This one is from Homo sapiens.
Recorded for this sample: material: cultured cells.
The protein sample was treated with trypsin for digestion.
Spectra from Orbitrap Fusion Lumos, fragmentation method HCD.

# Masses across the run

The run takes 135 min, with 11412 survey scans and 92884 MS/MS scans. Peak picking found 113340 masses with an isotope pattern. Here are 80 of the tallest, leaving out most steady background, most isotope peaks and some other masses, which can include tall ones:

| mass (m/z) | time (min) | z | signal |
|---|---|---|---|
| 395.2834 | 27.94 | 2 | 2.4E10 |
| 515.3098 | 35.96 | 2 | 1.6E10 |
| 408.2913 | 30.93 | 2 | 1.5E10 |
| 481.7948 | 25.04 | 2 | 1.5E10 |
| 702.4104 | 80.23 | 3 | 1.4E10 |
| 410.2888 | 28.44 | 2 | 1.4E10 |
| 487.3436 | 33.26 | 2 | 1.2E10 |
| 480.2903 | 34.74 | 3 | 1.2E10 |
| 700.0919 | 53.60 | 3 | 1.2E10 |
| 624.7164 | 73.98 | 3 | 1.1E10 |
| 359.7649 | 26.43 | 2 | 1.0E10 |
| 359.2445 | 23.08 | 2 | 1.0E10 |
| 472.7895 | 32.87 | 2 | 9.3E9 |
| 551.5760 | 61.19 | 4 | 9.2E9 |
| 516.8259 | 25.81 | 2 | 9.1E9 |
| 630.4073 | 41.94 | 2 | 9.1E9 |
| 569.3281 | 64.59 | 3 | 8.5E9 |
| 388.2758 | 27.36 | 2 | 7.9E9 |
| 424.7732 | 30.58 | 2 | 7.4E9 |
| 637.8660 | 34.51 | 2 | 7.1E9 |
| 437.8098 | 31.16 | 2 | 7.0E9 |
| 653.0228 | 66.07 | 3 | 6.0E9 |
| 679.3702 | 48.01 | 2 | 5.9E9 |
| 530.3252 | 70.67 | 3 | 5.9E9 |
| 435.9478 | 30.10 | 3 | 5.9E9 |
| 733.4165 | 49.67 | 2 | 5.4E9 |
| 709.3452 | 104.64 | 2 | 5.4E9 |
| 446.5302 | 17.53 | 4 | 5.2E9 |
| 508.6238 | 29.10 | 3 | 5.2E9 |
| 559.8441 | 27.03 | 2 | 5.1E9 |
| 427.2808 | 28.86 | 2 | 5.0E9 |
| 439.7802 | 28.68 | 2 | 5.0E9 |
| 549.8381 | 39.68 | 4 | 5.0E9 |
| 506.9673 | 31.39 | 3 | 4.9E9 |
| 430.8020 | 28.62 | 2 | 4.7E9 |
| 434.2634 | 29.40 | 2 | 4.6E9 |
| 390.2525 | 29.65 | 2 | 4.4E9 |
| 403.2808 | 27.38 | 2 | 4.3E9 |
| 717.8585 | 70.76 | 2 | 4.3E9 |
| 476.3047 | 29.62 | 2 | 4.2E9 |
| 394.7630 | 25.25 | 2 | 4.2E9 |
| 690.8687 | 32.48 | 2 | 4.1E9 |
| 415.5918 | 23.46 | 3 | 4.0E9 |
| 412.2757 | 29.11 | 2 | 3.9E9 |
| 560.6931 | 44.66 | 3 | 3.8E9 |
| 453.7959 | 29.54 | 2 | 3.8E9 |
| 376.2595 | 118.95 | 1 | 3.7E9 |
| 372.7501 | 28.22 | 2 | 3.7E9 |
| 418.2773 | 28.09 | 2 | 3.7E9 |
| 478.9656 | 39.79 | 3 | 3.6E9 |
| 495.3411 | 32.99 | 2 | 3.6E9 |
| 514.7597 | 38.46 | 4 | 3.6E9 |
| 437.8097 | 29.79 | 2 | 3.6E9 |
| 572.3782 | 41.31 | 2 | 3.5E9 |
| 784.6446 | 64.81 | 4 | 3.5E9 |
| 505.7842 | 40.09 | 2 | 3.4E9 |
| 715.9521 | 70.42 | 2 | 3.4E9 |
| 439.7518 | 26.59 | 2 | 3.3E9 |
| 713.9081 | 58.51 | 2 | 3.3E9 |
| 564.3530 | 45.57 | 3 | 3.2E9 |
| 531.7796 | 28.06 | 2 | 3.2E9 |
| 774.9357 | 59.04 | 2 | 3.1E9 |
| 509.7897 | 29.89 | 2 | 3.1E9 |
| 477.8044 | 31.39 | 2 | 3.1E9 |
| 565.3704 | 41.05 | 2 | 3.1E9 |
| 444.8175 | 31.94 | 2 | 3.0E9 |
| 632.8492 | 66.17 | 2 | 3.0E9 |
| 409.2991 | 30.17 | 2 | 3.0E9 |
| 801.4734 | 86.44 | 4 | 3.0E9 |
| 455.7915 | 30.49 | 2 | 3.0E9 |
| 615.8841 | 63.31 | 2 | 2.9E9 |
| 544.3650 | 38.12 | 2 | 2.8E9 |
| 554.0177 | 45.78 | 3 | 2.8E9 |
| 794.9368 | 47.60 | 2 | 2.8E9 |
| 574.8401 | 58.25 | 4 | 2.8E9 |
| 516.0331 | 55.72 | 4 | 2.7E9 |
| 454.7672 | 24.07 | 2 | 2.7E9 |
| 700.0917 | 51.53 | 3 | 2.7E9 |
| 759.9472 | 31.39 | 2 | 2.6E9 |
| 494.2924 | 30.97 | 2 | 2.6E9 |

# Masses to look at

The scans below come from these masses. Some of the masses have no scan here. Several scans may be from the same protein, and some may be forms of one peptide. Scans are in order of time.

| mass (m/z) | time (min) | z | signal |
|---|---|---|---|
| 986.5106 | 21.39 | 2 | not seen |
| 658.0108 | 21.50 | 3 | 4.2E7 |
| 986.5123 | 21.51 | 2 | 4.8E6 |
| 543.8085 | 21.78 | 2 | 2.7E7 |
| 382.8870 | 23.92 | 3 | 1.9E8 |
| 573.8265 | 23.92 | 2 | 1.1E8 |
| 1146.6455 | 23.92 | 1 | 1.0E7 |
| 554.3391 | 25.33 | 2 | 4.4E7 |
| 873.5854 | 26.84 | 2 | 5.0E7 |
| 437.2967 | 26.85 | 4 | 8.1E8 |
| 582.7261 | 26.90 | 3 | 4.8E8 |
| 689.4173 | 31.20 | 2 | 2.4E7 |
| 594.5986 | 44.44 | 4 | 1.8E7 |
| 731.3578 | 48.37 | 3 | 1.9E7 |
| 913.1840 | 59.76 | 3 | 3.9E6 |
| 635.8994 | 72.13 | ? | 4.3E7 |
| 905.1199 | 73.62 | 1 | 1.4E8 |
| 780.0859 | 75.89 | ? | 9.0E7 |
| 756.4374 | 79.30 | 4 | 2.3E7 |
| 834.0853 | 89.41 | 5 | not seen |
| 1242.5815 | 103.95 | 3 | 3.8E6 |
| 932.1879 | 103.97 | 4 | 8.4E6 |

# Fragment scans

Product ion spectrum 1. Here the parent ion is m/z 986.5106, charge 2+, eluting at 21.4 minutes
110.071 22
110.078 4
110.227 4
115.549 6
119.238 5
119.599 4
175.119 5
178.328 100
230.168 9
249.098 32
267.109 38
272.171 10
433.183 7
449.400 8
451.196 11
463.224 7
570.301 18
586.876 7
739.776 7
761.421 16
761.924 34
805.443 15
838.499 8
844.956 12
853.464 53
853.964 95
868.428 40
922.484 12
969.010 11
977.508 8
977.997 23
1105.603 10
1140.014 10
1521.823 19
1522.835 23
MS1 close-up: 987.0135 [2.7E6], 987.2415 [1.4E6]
Explained peaks: 853.964: y14++ 13C, 853.464: y14++, 868.428: y8+, 267.109: b2+, 249.098: b2-H2O+, 977.997: precursor-NH3++, 1522.835: y12+ 13C, 110.071: imm H, 1521.823: y12+, 570.301: y5+, 761.421: y12++, 844.956: y14-NH3++, 451.196: b4+, 272.171: y2+, 230.168: whole tag, 977.508: precursor-H2O++, 838.499: int PSPQAK(+229.16), 433.183: b4-H2O+, 175.119: y1+
Match: (+42.01)-SHPSPQAK(+229.16)PSNPSNPR, probable
Source protein: Peptidyl-prolyl cis-trans isomerase D (PPID, Q08752)

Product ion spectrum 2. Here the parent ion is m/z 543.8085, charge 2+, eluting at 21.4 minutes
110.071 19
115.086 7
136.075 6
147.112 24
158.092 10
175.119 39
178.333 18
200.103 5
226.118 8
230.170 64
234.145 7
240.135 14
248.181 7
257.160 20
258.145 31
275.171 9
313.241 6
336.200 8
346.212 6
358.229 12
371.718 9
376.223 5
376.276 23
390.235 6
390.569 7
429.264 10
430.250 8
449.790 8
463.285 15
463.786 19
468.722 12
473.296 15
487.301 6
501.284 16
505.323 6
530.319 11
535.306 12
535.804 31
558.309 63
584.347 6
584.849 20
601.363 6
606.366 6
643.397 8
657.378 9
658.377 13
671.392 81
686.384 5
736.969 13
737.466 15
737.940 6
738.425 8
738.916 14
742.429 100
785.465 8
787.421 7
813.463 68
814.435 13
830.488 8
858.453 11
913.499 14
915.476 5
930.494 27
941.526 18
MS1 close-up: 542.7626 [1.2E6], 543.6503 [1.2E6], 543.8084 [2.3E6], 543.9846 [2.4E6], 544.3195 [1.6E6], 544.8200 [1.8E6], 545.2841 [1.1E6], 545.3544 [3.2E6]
Explained peaks: none
Match: not identified

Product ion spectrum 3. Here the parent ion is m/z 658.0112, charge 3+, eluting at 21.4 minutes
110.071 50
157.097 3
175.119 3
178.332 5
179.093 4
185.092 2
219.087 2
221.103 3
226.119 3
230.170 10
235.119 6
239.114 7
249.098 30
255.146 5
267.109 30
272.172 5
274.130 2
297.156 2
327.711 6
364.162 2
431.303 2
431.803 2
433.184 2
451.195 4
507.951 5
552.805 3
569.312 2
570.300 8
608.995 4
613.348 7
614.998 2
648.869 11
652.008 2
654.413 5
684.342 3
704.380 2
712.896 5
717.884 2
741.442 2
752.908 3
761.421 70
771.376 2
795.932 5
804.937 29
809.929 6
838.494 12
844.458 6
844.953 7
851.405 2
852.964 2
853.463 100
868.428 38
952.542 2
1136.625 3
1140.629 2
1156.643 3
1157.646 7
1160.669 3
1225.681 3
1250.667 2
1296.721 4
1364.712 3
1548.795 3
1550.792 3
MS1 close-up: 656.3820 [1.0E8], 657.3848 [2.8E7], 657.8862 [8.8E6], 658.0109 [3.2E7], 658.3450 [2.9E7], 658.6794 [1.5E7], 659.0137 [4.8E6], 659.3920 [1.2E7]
The same neutral mass as scan 1, at another charge and at about the same time. Shared peaks include that scan's b2+, b4+, y1+, y2+, y5+, y8+, y12++ and y14++.
Explained peaks: 853.463: y14++, 761.421: y12++, 110.071: imm H, 868.428: y8+, 249.098: b2-H2O+, 267.109: b2+, 804.937: y13++, 838.494: int PSPQAK(+229.16), 648.869: y10++, 230.170: whole tag, 570.300: y5+, 239.114: a2+, 844.953: y14-NH3++, 613.348: y9++, 844.458: y14-H2O++, 235.119: int HP, 654.413: int PQAK(+229.16), 712.896: y11++, 272.172: y2+, 795.932: y13-H2O++, 255.146: y2-NH3+, 451.195: b4+, 1296.721: y10+, 752.908: y12-NH3++, 175.119: y1+, 226.119: int PQ, 1225.681: y9+, 552.805: b8++, 684.342: y6+, 157.097: int PS-CO, 704.380: y11-NH3++, 614.998: y15+++, 185.092: int PS, 297.156: int PQA, 771.376: y7+, 433.184: b4-H2O+, 569.312: y14+++, 652.008: precursor-H2O+++, 851.405: y8-NH3+, 364.162: b3+
Match: (+42.01)-SHPSPQAK(+229.16)PSNPSNPR, confident
Source protein: Peptidyl-prolyl cis-trans isomerase D (PPID, Q08752)

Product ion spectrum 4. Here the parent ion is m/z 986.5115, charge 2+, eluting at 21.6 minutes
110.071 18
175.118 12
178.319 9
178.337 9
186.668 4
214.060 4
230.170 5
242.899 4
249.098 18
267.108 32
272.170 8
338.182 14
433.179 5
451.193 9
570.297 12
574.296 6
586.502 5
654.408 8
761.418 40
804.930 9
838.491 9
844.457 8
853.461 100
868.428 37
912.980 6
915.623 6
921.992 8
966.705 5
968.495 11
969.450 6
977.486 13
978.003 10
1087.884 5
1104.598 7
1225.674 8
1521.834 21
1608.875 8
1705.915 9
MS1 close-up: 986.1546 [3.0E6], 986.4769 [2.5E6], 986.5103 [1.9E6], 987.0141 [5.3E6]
Same precursor as scan 1 and at about the same time. Recurring here: that scan's b4+, y1+, y2+, y5+, y8+, y12+, y12++ and y14++.
Explained peaks: 853.461: y14++, 761.418: y12++, 868.428: y8+, 267.108: b2+, 1521.834: y12+, 110.071: imm H, 249.098: b2-H2O+, 175.118: y1+, 570.297: y5+, 978.003: precursor-NH3++, 451.193: b4+, 804.930: y13++, 838.491: int PSPQAK(+229.16), 1705.915: y14+, 844.457: y14-H2O++, 1608.875: y13+, 272.170: y2+, 654.408: int PQAK(+229.16), 1225.674: y9+, 921.992: y15++, 1104.598: b8+, 912.980: y15-H2O++, 230.170: whole tag, 433.179: b4-H2O+
Match: (+42.01)-SHPSPQAK(+229.16)PSNPSNPR, confident
Source protein: Peptidyl-prolyl cis-trans isomerase D (PPID, Q08752)

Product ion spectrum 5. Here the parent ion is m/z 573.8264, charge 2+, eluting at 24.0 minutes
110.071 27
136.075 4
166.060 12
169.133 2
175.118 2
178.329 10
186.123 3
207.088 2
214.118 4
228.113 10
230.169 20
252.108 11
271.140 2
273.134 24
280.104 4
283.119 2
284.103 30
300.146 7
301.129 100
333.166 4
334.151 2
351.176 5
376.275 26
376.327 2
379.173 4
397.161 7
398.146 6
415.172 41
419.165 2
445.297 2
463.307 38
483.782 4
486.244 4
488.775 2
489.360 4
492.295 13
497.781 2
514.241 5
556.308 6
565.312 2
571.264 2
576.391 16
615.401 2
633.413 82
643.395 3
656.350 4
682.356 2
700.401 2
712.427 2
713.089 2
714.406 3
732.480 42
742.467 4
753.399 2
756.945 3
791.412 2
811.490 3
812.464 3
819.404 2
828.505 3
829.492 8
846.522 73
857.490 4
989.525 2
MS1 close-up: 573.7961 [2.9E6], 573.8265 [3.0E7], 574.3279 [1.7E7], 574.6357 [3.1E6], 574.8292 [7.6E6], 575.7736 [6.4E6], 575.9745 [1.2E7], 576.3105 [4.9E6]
Explained peaks: 301.129: b2+, 633.413: y4+, 846.522: y6+, 732.480: y5+, 415.172: b3+, 463.307: y2+, 110.071: imm H, 376.275: y1+, 273.134: a2+, 230.169: whole tag, 576.391: y3+, 492.295: y7++, 252.108: int HN, 829.492: y6-NH3+, 397.161: b3-H2O+, 398.146: b3-NH3+, 514.241: b4+, 351.176: int HNV, 486.244: a4+, 136.075: imm Y, 483.782: y7-NH3++, 214.118: int NV, 186.123: int NV-CO, 828.505: y6-H2O+, 271.140: int NVG, 615.401: y4-H2O+, 283.119: b2-H2O+, 445.297: y2-H2O+, 565.312: precursor-NH3++, 571.264: b5+
Match: YHNVGLSK(+229.16), confident
Source protein: Heterogeneous nuclear ribonucleoprotein D0 (HNRNPD, Q14103)

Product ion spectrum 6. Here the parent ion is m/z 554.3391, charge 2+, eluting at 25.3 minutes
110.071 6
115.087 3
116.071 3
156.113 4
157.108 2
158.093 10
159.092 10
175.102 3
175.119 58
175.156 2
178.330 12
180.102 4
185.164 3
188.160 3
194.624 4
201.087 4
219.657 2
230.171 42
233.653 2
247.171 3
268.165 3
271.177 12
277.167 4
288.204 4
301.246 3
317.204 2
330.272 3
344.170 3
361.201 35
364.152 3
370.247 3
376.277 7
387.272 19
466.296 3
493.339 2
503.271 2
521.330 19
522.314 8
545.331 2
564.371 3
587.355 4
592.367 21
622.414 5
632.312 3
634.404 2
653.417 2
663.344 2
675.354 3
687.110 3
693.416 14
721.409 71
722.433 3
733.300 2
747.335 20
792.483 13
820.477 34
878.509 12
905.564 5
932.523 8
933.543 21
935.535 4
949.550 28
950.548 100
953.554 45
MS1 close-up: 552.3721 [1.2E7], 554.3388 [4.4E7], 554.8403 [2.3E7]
Explained peaks: 721.409: b4+, 175.119: y1+, 230.171: whole tag, 820.477: b5+, 592.367: b3+, 521.330: b2+, 387.272: y3+, 693.416: a4+, 792.483: a5+, 271.177: y2-NH3+, 158.093: y1-NH3+, 201.087: int AE, 587.355: y5+, 288.204: y2+, 370.247: y3-NH3+, 564.371: a3+, 364.152: int YAE, 330.272: a1+, 545.331: precursor-H2O++, 493.339: a2+, 157.108: y1-H2O+
Match: K(+229.16)YAEVLR, possible
Source protein: Peptidyl-prolyl cis-trans isomerase D (PPID, Q08752), if the peptide is right

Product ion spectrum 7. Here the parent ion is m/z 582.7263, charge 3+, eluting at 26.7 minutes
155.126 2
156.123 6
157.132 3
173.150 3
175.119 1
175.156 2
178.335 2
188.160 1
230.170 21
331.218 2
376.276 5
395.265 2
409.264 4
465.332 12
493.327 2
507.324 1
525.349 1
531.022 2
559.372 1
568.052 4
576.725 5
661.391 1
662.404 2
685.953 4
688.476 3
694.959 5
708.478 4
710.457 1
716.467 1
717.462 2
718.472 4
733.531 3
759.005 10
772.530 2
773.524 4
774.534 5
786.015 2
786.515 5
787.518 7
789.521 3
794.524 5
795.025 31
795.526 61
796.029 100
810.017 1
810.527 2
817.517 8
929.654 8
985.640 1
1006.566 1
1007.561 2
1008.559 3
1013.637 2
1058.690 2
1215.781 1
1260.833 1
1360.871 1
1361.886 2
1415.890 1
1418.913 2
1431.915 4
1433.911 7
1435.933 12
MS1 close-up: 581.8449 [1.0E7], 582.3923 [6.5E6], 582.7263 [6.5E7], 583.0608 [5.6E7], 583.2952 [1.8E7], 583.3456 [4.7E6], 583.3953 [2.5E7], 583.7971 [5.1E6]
Explained peaks: 230.170: whole tag, 465.332: y4++, 817.517: b3+, 929.654: y4+, 376.276: y1+, 576.725: precursor-H2O+++, 409.264: b3++, 708.478: y6++, 685.953: b6++, 789.521: a3+, 688.476: b2+, 733.531: y2+, 1013.637: b5+, 331.218: b1+, 1058.690: y5+, 507.324: b5++, 985.640: a5+
Match: (+229.16)-TK(+229.16)EPVK(+229.16)K(+229.16), confident
Source protein: Heterogeneous nuclear ribonucleoprotein D0 (HNRNPD, Q14103)

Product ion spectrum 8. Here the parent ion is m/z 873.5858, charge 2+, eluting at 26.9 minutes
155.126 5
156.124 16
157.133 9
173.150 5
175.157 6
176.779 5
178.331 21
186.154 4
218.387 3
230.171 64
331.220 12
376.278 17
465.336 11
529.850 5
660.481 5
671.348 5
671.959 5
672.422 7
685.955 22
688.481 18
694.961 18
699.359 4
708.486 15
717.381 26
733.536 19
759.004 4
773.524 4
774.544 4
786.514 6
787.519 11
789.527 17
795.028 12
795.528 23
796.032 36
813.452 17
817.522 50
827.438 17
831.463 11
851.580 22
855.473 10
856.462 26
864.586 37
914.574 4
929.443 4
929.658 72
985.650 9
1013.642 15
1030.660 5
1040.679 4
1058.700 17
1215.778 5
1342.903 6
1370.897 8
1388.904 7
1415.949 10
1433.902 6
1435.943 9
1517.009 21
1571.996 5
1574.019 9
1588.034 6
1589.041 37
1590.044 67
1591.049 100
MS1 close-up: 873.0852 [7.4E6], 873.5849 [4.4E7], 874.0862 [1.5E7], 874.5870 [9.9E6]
Same neutral mass as scan 7, at another charge and at about the same time. The peaks in common include scan 7's b5+, b6++, y1+, y2+, y4+, y4++, y5+ and y6++.
Explained peaks: 929.658: y4+, 230.171: whole tag, 817.522: b3+, 864.586: precursor-H2O++, 685.955: b6++, 733.536: y2+, 688.481: b2+, 1058.700: y5+, 376.278: y1+, 789.527: a3+, 708.486: y6++, 1013.642: b5+, 331.220: b1+, 465.336: y4++, 1415.949: y6+, 985.650: a5+, 1370.897: b6+, 1342.903: a6+, 660.481: a2+, 529.850: y5++, 914.574: b4+, 1040.679: y5-H2O+
Match: (+229.16)-TK(+229.16)EPVK(+229.16)K(+229.16), confident
Source protein: Heterogeneous nuclear ribonucleoprotein D0 (HNRNPD, Q14103)

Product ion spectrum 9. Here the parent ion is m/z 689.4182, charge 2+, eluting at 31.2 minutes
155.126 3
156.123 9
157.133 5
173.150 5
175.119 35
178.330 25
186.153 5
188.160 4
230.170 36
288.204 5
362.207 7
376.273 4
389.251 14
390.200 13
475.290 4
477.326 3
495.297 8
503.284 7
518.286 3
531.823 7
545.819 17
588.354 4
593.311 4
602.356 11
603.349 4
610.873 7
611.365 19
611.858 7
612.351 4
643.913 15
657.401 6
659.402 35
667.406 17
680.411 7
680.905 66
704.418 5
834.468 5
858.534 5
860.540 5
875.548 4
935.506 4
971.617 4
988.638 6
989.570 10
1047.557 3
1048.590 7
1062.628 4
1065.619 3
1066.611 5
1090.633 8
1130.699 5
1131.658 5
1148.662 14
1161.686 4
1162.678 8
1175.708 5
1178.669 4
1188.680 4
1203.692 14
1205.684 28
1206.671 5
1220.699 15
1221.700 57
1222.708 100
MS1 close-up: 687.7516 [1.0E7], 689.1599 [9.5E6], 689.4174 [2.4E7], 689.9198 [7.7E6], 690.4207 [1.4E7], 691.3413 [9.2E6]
Explained peaks: 680.905: precursor-NH3++, 230.170: whole tag, 175.119: y1+, 545.819: b5++, 389.251: y3+, 390.200: b1+, 602.356: b6++, 989.570: b4+, 495.297: b4++, 1090.633: b5+, 503.284: b2+, 362.207: a1+, 680.411: precursor-H2O++, 988.638: y6+, 860.540: b3+, 288.204: y2+, 858.534: y5-NH3+, 588.354: int K(+229.16)ET, 875.548: y5+, 971.617: y6-NH3+, 475.290: a2+, 518.286: y4+
Match: (+229.16)-C(+57.02)IK(+229.16)ETLR, confident
Source protein: Lanosterol 14-alpha demethylase (CYP51A1, Q16850)

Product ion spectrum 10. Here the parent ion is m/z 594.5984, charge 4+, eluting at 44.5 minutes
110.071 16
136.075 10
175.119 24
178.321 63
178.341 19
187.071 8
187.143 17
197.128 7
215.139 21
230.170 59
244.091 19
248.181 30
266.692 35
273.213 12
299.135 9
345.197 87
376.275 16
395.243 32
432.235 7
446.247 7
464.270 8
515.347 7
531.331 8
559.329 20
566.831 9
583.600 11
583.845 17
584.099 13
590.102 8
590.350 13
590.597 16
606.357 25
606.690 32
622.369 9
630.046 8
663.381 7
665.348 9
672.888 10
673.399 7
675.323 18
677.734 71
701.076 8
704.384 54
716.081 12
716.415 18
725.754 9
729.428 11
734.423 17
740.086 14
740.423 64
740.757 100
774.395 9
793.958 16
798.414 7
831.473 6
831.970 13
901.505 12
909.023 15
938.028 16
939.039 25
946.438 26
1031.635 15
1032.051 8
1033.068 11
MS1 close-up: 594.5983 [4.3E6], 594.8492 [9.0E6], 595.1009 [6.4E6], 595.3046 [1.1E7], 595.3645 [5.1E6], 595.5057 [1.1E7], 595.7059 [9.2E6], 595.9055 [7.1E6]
Explained peaks: 345.197: b1+, 677.734: y13+++, 230.170: whole tag, 266.692: y2++, 395.243: y4++, 606.690: y11+++ 13C, 606.357: y11+++, 175.119: y1+, 559.329: b3+, 734.423: b13+++, 590.597: precursor-H2O++++ 13C2, 793.958: b10++, 909.023: y11++, 590.350: precursor-H2O++++ 13C, 729.428: b9++, 672.888: b8++, 566.831: y7++, 622.369: b7++, 531.331: a3+, 590.102: precursor-H2O++++, 446.247: b2+, 515.347: y2-NH3+
Match: (+229.16)-N(+0.98)TLPTK(+229.16)ETIEQEK(+229.16)R, confident
Source protein: Thymosin beta-10 (TMSB10, P63313)

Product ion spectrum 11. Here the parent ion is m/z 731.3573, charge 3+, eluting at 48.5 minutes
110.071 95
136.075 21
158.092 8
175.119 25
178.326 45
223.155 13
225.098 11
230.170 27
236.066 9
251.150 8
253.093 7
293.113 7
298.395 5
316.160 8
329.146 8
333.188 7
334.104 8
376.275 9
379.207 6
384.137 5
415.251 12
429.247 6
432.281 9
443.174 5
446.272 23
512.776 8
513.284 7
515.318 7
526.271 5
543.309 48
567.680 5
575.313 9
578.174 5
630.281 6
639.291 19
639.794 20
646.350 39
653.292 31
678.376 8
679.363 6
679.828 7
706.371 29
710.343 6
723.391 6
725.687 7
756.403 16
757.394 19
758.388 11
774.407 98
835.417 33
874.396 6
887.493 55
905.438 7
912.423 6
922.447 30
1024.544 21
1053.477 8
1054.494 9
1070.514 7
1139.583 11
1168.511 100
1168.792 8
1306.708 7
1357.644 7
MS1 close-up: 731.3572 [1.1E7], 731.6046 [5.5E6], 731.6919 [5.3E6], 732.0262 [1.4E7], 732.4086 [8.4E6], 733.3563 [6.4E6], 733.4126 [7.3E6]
Explained peaks: 1168.511: b8+, 774.407: y7+, 110.071: imm H, 887.493: y8+, 543.309: b3+, 646.350: y6+, 835.417: b5+, 653.292: b9++, 922.447: b6+, 706.371: b4+, 230.170: whole tag, 175.119: y1+, 446.272: y4+, 136.075: imm Y, 1024.544: y9+, 757.394: y7-NH3+, 756.403: y7-H2O+, 223.155: int HI-CO, 415.251: b2+, 1139.583: y10+, 225.098: int DH-CO, 575.313: y5+, 329.146: int QAE, 334.104: int SMD, 251.150: int HI, 512.776: y9++, 678.376: a4+, 1053.477: b7+, 158.092: y1-NH3+, 316.160: y3-NH3+, 333.188: y3+, 725.687: precursor-NH3+++, 293.113: int YE, 253.093: int DH, 515.318: a3+, 1357.644: y12+, 379.207: int HIQ, 429.247: y4-NH3+
Match: (+229.16)-GQQYESMDHIQAELSAR, confident
Source protein: eEF1A lysine and N-terminal methyltransferase (METTL13, Q8N6R0)

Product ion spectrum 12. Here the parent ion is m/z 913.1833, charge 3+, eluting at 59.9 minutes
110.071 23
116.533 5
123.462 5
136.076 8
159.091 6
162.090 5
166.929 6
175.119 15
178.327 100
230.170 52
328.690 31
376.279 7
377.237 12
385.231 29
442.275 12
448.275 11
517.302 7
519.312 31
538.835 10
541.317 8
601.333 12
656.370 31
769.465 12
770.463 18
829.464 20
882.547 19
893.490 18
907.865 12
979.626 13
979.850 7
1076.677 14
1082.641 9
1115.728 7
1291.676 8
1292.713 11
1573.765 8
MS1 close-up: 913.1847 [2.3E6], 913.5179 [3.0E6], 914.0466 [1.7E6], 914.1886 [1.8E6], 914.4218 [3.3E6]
Explained peaks: 230.170: whole tag, 328.690: b4++, 656.370: b4+, 519.312: b3+, 385.231: b5++, 110.071: imm H, 882.547: b6+, 175.119: y1+, 601.333: y5+, 769.465: b5+, 377.237: b1+, 448.275: b2+, 541.317: b9++
Match: (+229.16)-FAAHLIAGAPSEGSGALK(+229.16)PELSR, probable
Source protein: Nucleolar complex protein 3 homolog (NOC3L, Q8WTT2)

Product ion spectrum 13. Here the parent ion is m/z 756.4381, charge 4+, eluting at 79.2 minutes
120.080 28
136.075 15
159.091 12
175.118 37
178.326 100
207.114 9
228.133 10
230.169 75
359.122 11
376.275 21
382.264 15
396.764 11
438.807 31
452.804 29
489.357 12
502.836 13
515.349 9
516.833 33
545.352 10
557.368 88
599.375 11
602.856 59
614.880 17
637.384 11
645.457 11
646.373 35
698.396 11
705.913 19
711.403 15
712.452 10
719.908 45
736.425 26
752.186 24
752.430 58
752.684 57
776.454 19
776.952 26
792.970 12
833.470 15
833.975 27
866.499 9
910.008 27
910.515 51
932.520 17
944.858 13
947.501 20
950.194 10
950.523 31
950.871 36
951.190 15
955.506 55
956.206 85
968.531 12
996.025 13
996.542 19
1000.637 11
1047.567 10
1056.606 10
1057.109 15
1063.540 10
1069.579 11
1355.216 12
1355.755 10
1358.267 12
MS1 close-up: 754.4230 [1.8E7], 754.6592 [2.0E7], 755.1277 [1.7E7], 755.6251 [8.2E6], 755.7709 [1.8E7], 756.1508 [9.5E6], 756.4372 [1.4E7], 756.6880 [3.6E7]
Explained peaks: 557.368: y7++, 230.169: whole tag, 602.856: b7++, 752.430: precursor-NH3++++ 13C, 752.684: precursor-NH3++++ 13C2, 955.506: b13++, 910.515: y13++ 13C, 719.908: b9++, 175.118: y1+, 646.373: b8++, 516.833: b5++, 950.523: b19+++ 13C, 452.804: b4++, 120.080: imm F, 910.008: y13++, 833.975: b11++ 13C, 736.425: y10++, 776.952: b10++ 13C, 752.186: precursor-NH3++++, 776.454: b10++, 614.880: y8++, 833.470: b11++, 711.403: b9-NH3++, 996.025: y15++, 792.970: y11++, 359.122: int NED, 1000.637: y6+, 645.457: y3+, 228.133: int LN, 545.352: b6++, 950.194: b19+++, 515.349: y2-NH3+, 866.499: y12++
Match: (+229.16)-GK(+229.16)FLQGDSFLNEDLNQLIK(+229.16)R, confident
Source protein: Nucleolar complex protein 3 homolog (NOC3L, Q8WTT2)

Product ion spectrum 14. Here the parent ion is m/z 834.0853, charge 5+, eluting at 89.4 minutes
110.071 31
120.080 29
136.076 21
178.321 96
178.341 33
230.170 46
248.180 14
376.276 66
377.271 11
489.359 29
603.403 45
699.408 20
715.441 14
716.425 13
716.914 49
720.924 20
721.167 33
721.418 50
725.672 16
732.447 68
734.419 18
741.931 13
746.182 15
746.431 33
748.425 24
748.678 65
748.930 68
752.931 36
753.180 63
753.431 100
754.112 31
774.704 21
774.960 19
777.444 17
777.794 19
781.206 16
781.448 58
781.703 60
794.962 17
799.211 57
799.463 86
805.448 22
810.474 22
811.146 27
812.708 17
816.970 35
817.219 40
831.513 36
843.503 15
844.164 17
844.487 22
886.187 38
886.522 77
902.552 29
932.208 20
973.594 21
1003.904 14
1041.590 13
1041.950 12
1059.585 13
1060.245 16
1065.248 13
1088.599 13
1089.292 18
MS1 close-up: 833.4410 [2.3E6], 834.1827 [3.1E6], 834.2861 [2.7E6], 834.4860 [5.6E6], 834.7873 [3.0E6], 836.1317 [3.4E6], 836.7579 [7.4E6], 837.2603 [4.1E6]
Explained peaks: 886.522: b6+, 732.447: y4+, 376.276: y1+, 230.170: whole tag, 603.403: y3+, 886.187: b18+++, 831.513: y5+, 746.431: y12-H2O++, 110.071: imm H, 902.552: y6+, 489.359: y2+, 844.487: b11++, 810.474: b16+++, 973.594: y7+, 843.503: b17+++, 715.441: b13+++
Match: (+229.16)-QSINTIESLK(+229.16)DVK(+229.16)DAVVQHSQLAAAVENLK(+229.16) picked at isotope +1, probable
Source protein: Exocyst complex component 3 (EXOC3, O60645)

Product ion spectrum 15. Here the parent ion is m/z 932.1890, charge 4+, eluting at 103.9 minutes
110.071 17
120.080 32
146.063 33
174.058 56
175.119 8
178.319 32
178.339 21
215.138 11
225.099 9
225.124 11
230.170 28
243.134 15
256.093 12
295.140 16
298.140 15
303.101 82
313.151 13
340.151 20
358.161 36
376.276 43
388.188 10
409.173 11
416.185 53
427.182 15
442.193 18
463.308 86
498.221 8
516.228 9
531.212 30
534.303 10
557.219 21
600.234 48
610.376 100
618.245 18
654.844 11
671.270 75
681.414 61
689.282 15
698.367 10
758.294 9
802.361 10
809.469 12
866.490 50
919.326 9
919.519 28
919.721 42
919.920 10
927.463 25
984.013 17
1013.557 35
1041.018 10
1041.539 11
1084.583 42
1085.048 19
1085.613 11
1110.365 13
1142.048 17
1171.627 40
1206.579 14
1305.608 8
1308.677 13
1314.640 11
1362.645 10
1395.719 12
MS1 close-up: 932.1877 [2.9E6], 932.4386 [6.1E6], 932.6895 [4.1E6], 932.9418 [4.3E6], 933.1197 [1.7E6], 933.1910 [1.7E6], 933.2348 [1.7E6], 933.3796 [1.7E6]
Explained peaks: 610.376: y3+, 463.308: y2+, 303.101: b2+, 671.270: b6-H2O+, 681.414: y4+, 174.058: b1+, 416.185: b3+, 866.490: y6+, 600.234: b5-H2O+, 376.276: y1+, 1084.583: y8+, 1171.627: y9+, 358.161: int ELD, 1013.557: y7+, 146.063: a1+, 120.080: imm F, 531.212: b4+, 230.170: whole tag, 927.463: y15++, 557.219: int PSQED, 340.151: int ELD-H2O, 442.193: int PSQE, 618.245: b5+, 1142.048: y19++, 110.071: imm H, 984.013: y16++, 295.140: int PSQ-H2O, 243.134: int EL, 689.282: b6+, 298.140: int EAP, 1206.579: y20++, 1308.677: y10+, 313.151: int PSQ, 1395.719: y11+, 809.469: y5+, 215.138: int EL-CO, 654.844: y10++, 225.124: int EL-H2O, 698.367: y11++, 388.188: a3+, 802.361: b7+, 1041.018: y17++, 1362.645: y23++, 225.099: int SH, 1305.608: y22-NH3++
Match: (+42.01)-MELDSALEAPSQEDSNLSEELSHSAFGQAFSK(+229.16), confident
Source protein: TELO2-interacting protein 2 (TTI2, Q6NXR4)

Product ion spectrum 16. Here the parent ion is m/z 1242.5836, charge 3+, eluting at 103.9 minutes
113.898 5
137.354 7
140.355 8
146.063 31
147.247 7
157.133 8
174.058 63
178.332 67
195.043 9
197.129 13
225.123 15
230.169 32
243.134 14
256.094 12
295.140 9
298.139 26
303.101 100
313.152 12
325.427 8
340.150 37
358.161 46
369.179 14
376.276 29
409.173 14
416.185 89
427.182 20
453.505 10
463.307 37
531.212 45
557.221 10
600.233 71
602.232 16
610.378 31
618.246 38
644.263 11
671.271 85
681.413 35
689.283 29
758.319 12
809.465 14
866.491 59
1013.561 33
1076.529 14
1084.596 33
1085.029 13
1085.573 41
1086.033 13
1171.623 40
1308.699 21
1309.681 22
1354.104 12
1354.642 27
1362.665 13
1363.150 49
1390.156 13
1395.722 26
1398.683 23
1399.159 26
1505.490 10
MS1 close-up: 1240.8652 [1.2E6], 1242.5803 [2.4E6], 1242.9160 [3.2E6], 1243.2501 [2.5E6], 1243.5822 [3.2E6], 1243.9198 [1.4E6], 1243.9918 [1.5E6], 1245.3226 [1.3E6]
The same neutral mass as scan 15, at another charge and at about the same time. Shared peaks include that scan's y5+, y6+, y7+, y8+, y9+, y10+, y11+ and y23++.
Explained peaks: 303.101: b2+, 416.185: b3+, 671.271: b6-H2O+, 600.233: b5-H2O+, 174.058: b1+, 866.491: y6+, 358.161: int ELD, 531.212: b4+, 1171.623: y9+, 618.246: b5+, 463.307: y2+, 340.150: int ELD-H2O, 681.413: y4+, 1013.561: y7+, 1084.596: y8+, 230.169: whole tag, 610.378: y3+, 146.063: a1+, 689.283: b6+, 376.276: y1+, 1395.722: y11+, 298.139: int EAP, 1308.699: y10+, 225.123: int EL-H2O, 243.134: int EL, 809.465: y5+, 1362.665: y23++, 313.152: int PSQ, 557.221: int PSQED, 295.140: int PSQ-H2O
Match: (+42.01)-MELDSALEAPSQEDSNLSEELSHSAFGQAFSK(+229.16), confident
Source protein: TELO2-interacting protein 2 (TTI2, Q6NXR4)

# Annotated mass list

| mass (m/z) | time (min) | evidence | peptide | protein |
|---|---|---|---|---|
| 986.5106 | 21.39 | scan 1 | (+42.01)-SHPSPQAK(+229.16)PSNPSNPR | PPID |
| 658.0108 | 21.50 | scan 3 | (+42.01)-SHPSPQAK(+229.16)PSNPSNPR | PPID |
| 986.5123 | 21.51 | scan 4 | (+42.01)-SHPSPQAK(+229.16)PSNPSNPR | PPID |
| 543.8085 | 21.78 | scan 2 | not assigned | - |
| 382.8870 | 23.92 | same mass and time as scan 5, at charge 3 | YHNVGLSK(+229.16) | HNRNPD |
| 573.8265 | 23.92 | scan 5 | YHNVGLSK(+229.16) | HNRNPD |
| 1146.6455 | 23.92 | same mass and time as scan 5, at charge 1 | YHNVGLSK(+229.16) | HNRNPD |
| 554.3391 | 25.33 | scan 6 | K(+229.16)YAEVLR (only a guess) | PPID, if the peptide is right |
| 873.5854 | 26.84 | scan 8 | (+229.16)-TK(+229.16)EPVK(+229.16)K(+229.16) | HNRNPD |
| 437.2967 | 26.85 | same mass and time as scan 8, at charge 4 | (+229.16)-TK(+229.16)EPVK(+229.16)K(+229.16) | HNRNPD |
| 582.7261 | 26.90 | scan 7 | (+229.16)-TK(+229.16)EPVK(+229.16)K(+229.16) | HNRNPD |
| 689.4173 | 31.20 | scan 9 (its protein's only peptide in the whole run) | (+229.16)-C(+57.02)IK(+229.16)ETLR | CYP51A1 (rests on one peptide) |
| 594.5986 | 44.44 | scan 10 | (+229.16)-N(+0.98)TLPTK(+229.16)ETIEQEK(+229.16)R | TMSB10 |
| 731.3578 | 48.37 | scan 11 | (+229.16)-GQQYESMDHIQAELSAR | METTL13 |
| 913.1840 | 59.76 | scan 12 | (+229.16)-FAAHLIAGAPSEGSGALK(+229.16)PELSR | NOC3L |
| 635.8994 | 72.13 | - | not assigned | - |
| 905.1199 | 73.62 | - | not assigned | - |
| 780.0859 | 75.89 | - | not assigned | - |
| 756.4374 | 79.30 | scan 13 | (+229.16)-GK(+229.16)FLQGDSFLNEDLNQLIK(+229.16)R | NOC3L |
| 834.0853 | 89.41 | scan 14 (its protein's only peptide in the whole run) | (+229.16)-QSINTIESLK(+229.16)DVK(+229.16)DAVVQHSQLAAAVENLK(+229.16) picked at isotope +1 | EXOC3 (rests on one peptide) |
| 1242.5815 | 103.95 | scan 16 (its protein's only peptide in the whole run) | (+42.01)-MELDSALEAPSQEDSNLSEELSHSAFGQAFSK(+229.16) | TTI2 (rests on one peptide) |
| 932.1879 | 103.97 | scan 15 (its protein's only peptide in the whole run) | (+42.01)-MELDSALEAPSQEDSNLSEELSHSAFGQAFSK(+229.16) | TTI2 (rests on one peptide) |

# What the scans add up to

- Scans 5, 7 and 8: 2 peptides of Heterogeneous nuclear ribonucleoprotein D0 (HNRNPD, Q14103). These scans cover residues 177-183 and 244-251 of its 355 residues.
- Scans 12 and 13: 2 peptides of Nucleolar complex protein 3 homolog (NOC3L, Q8WTT2). These scans cover residues 707-729 and 759-778 of its 800 residues.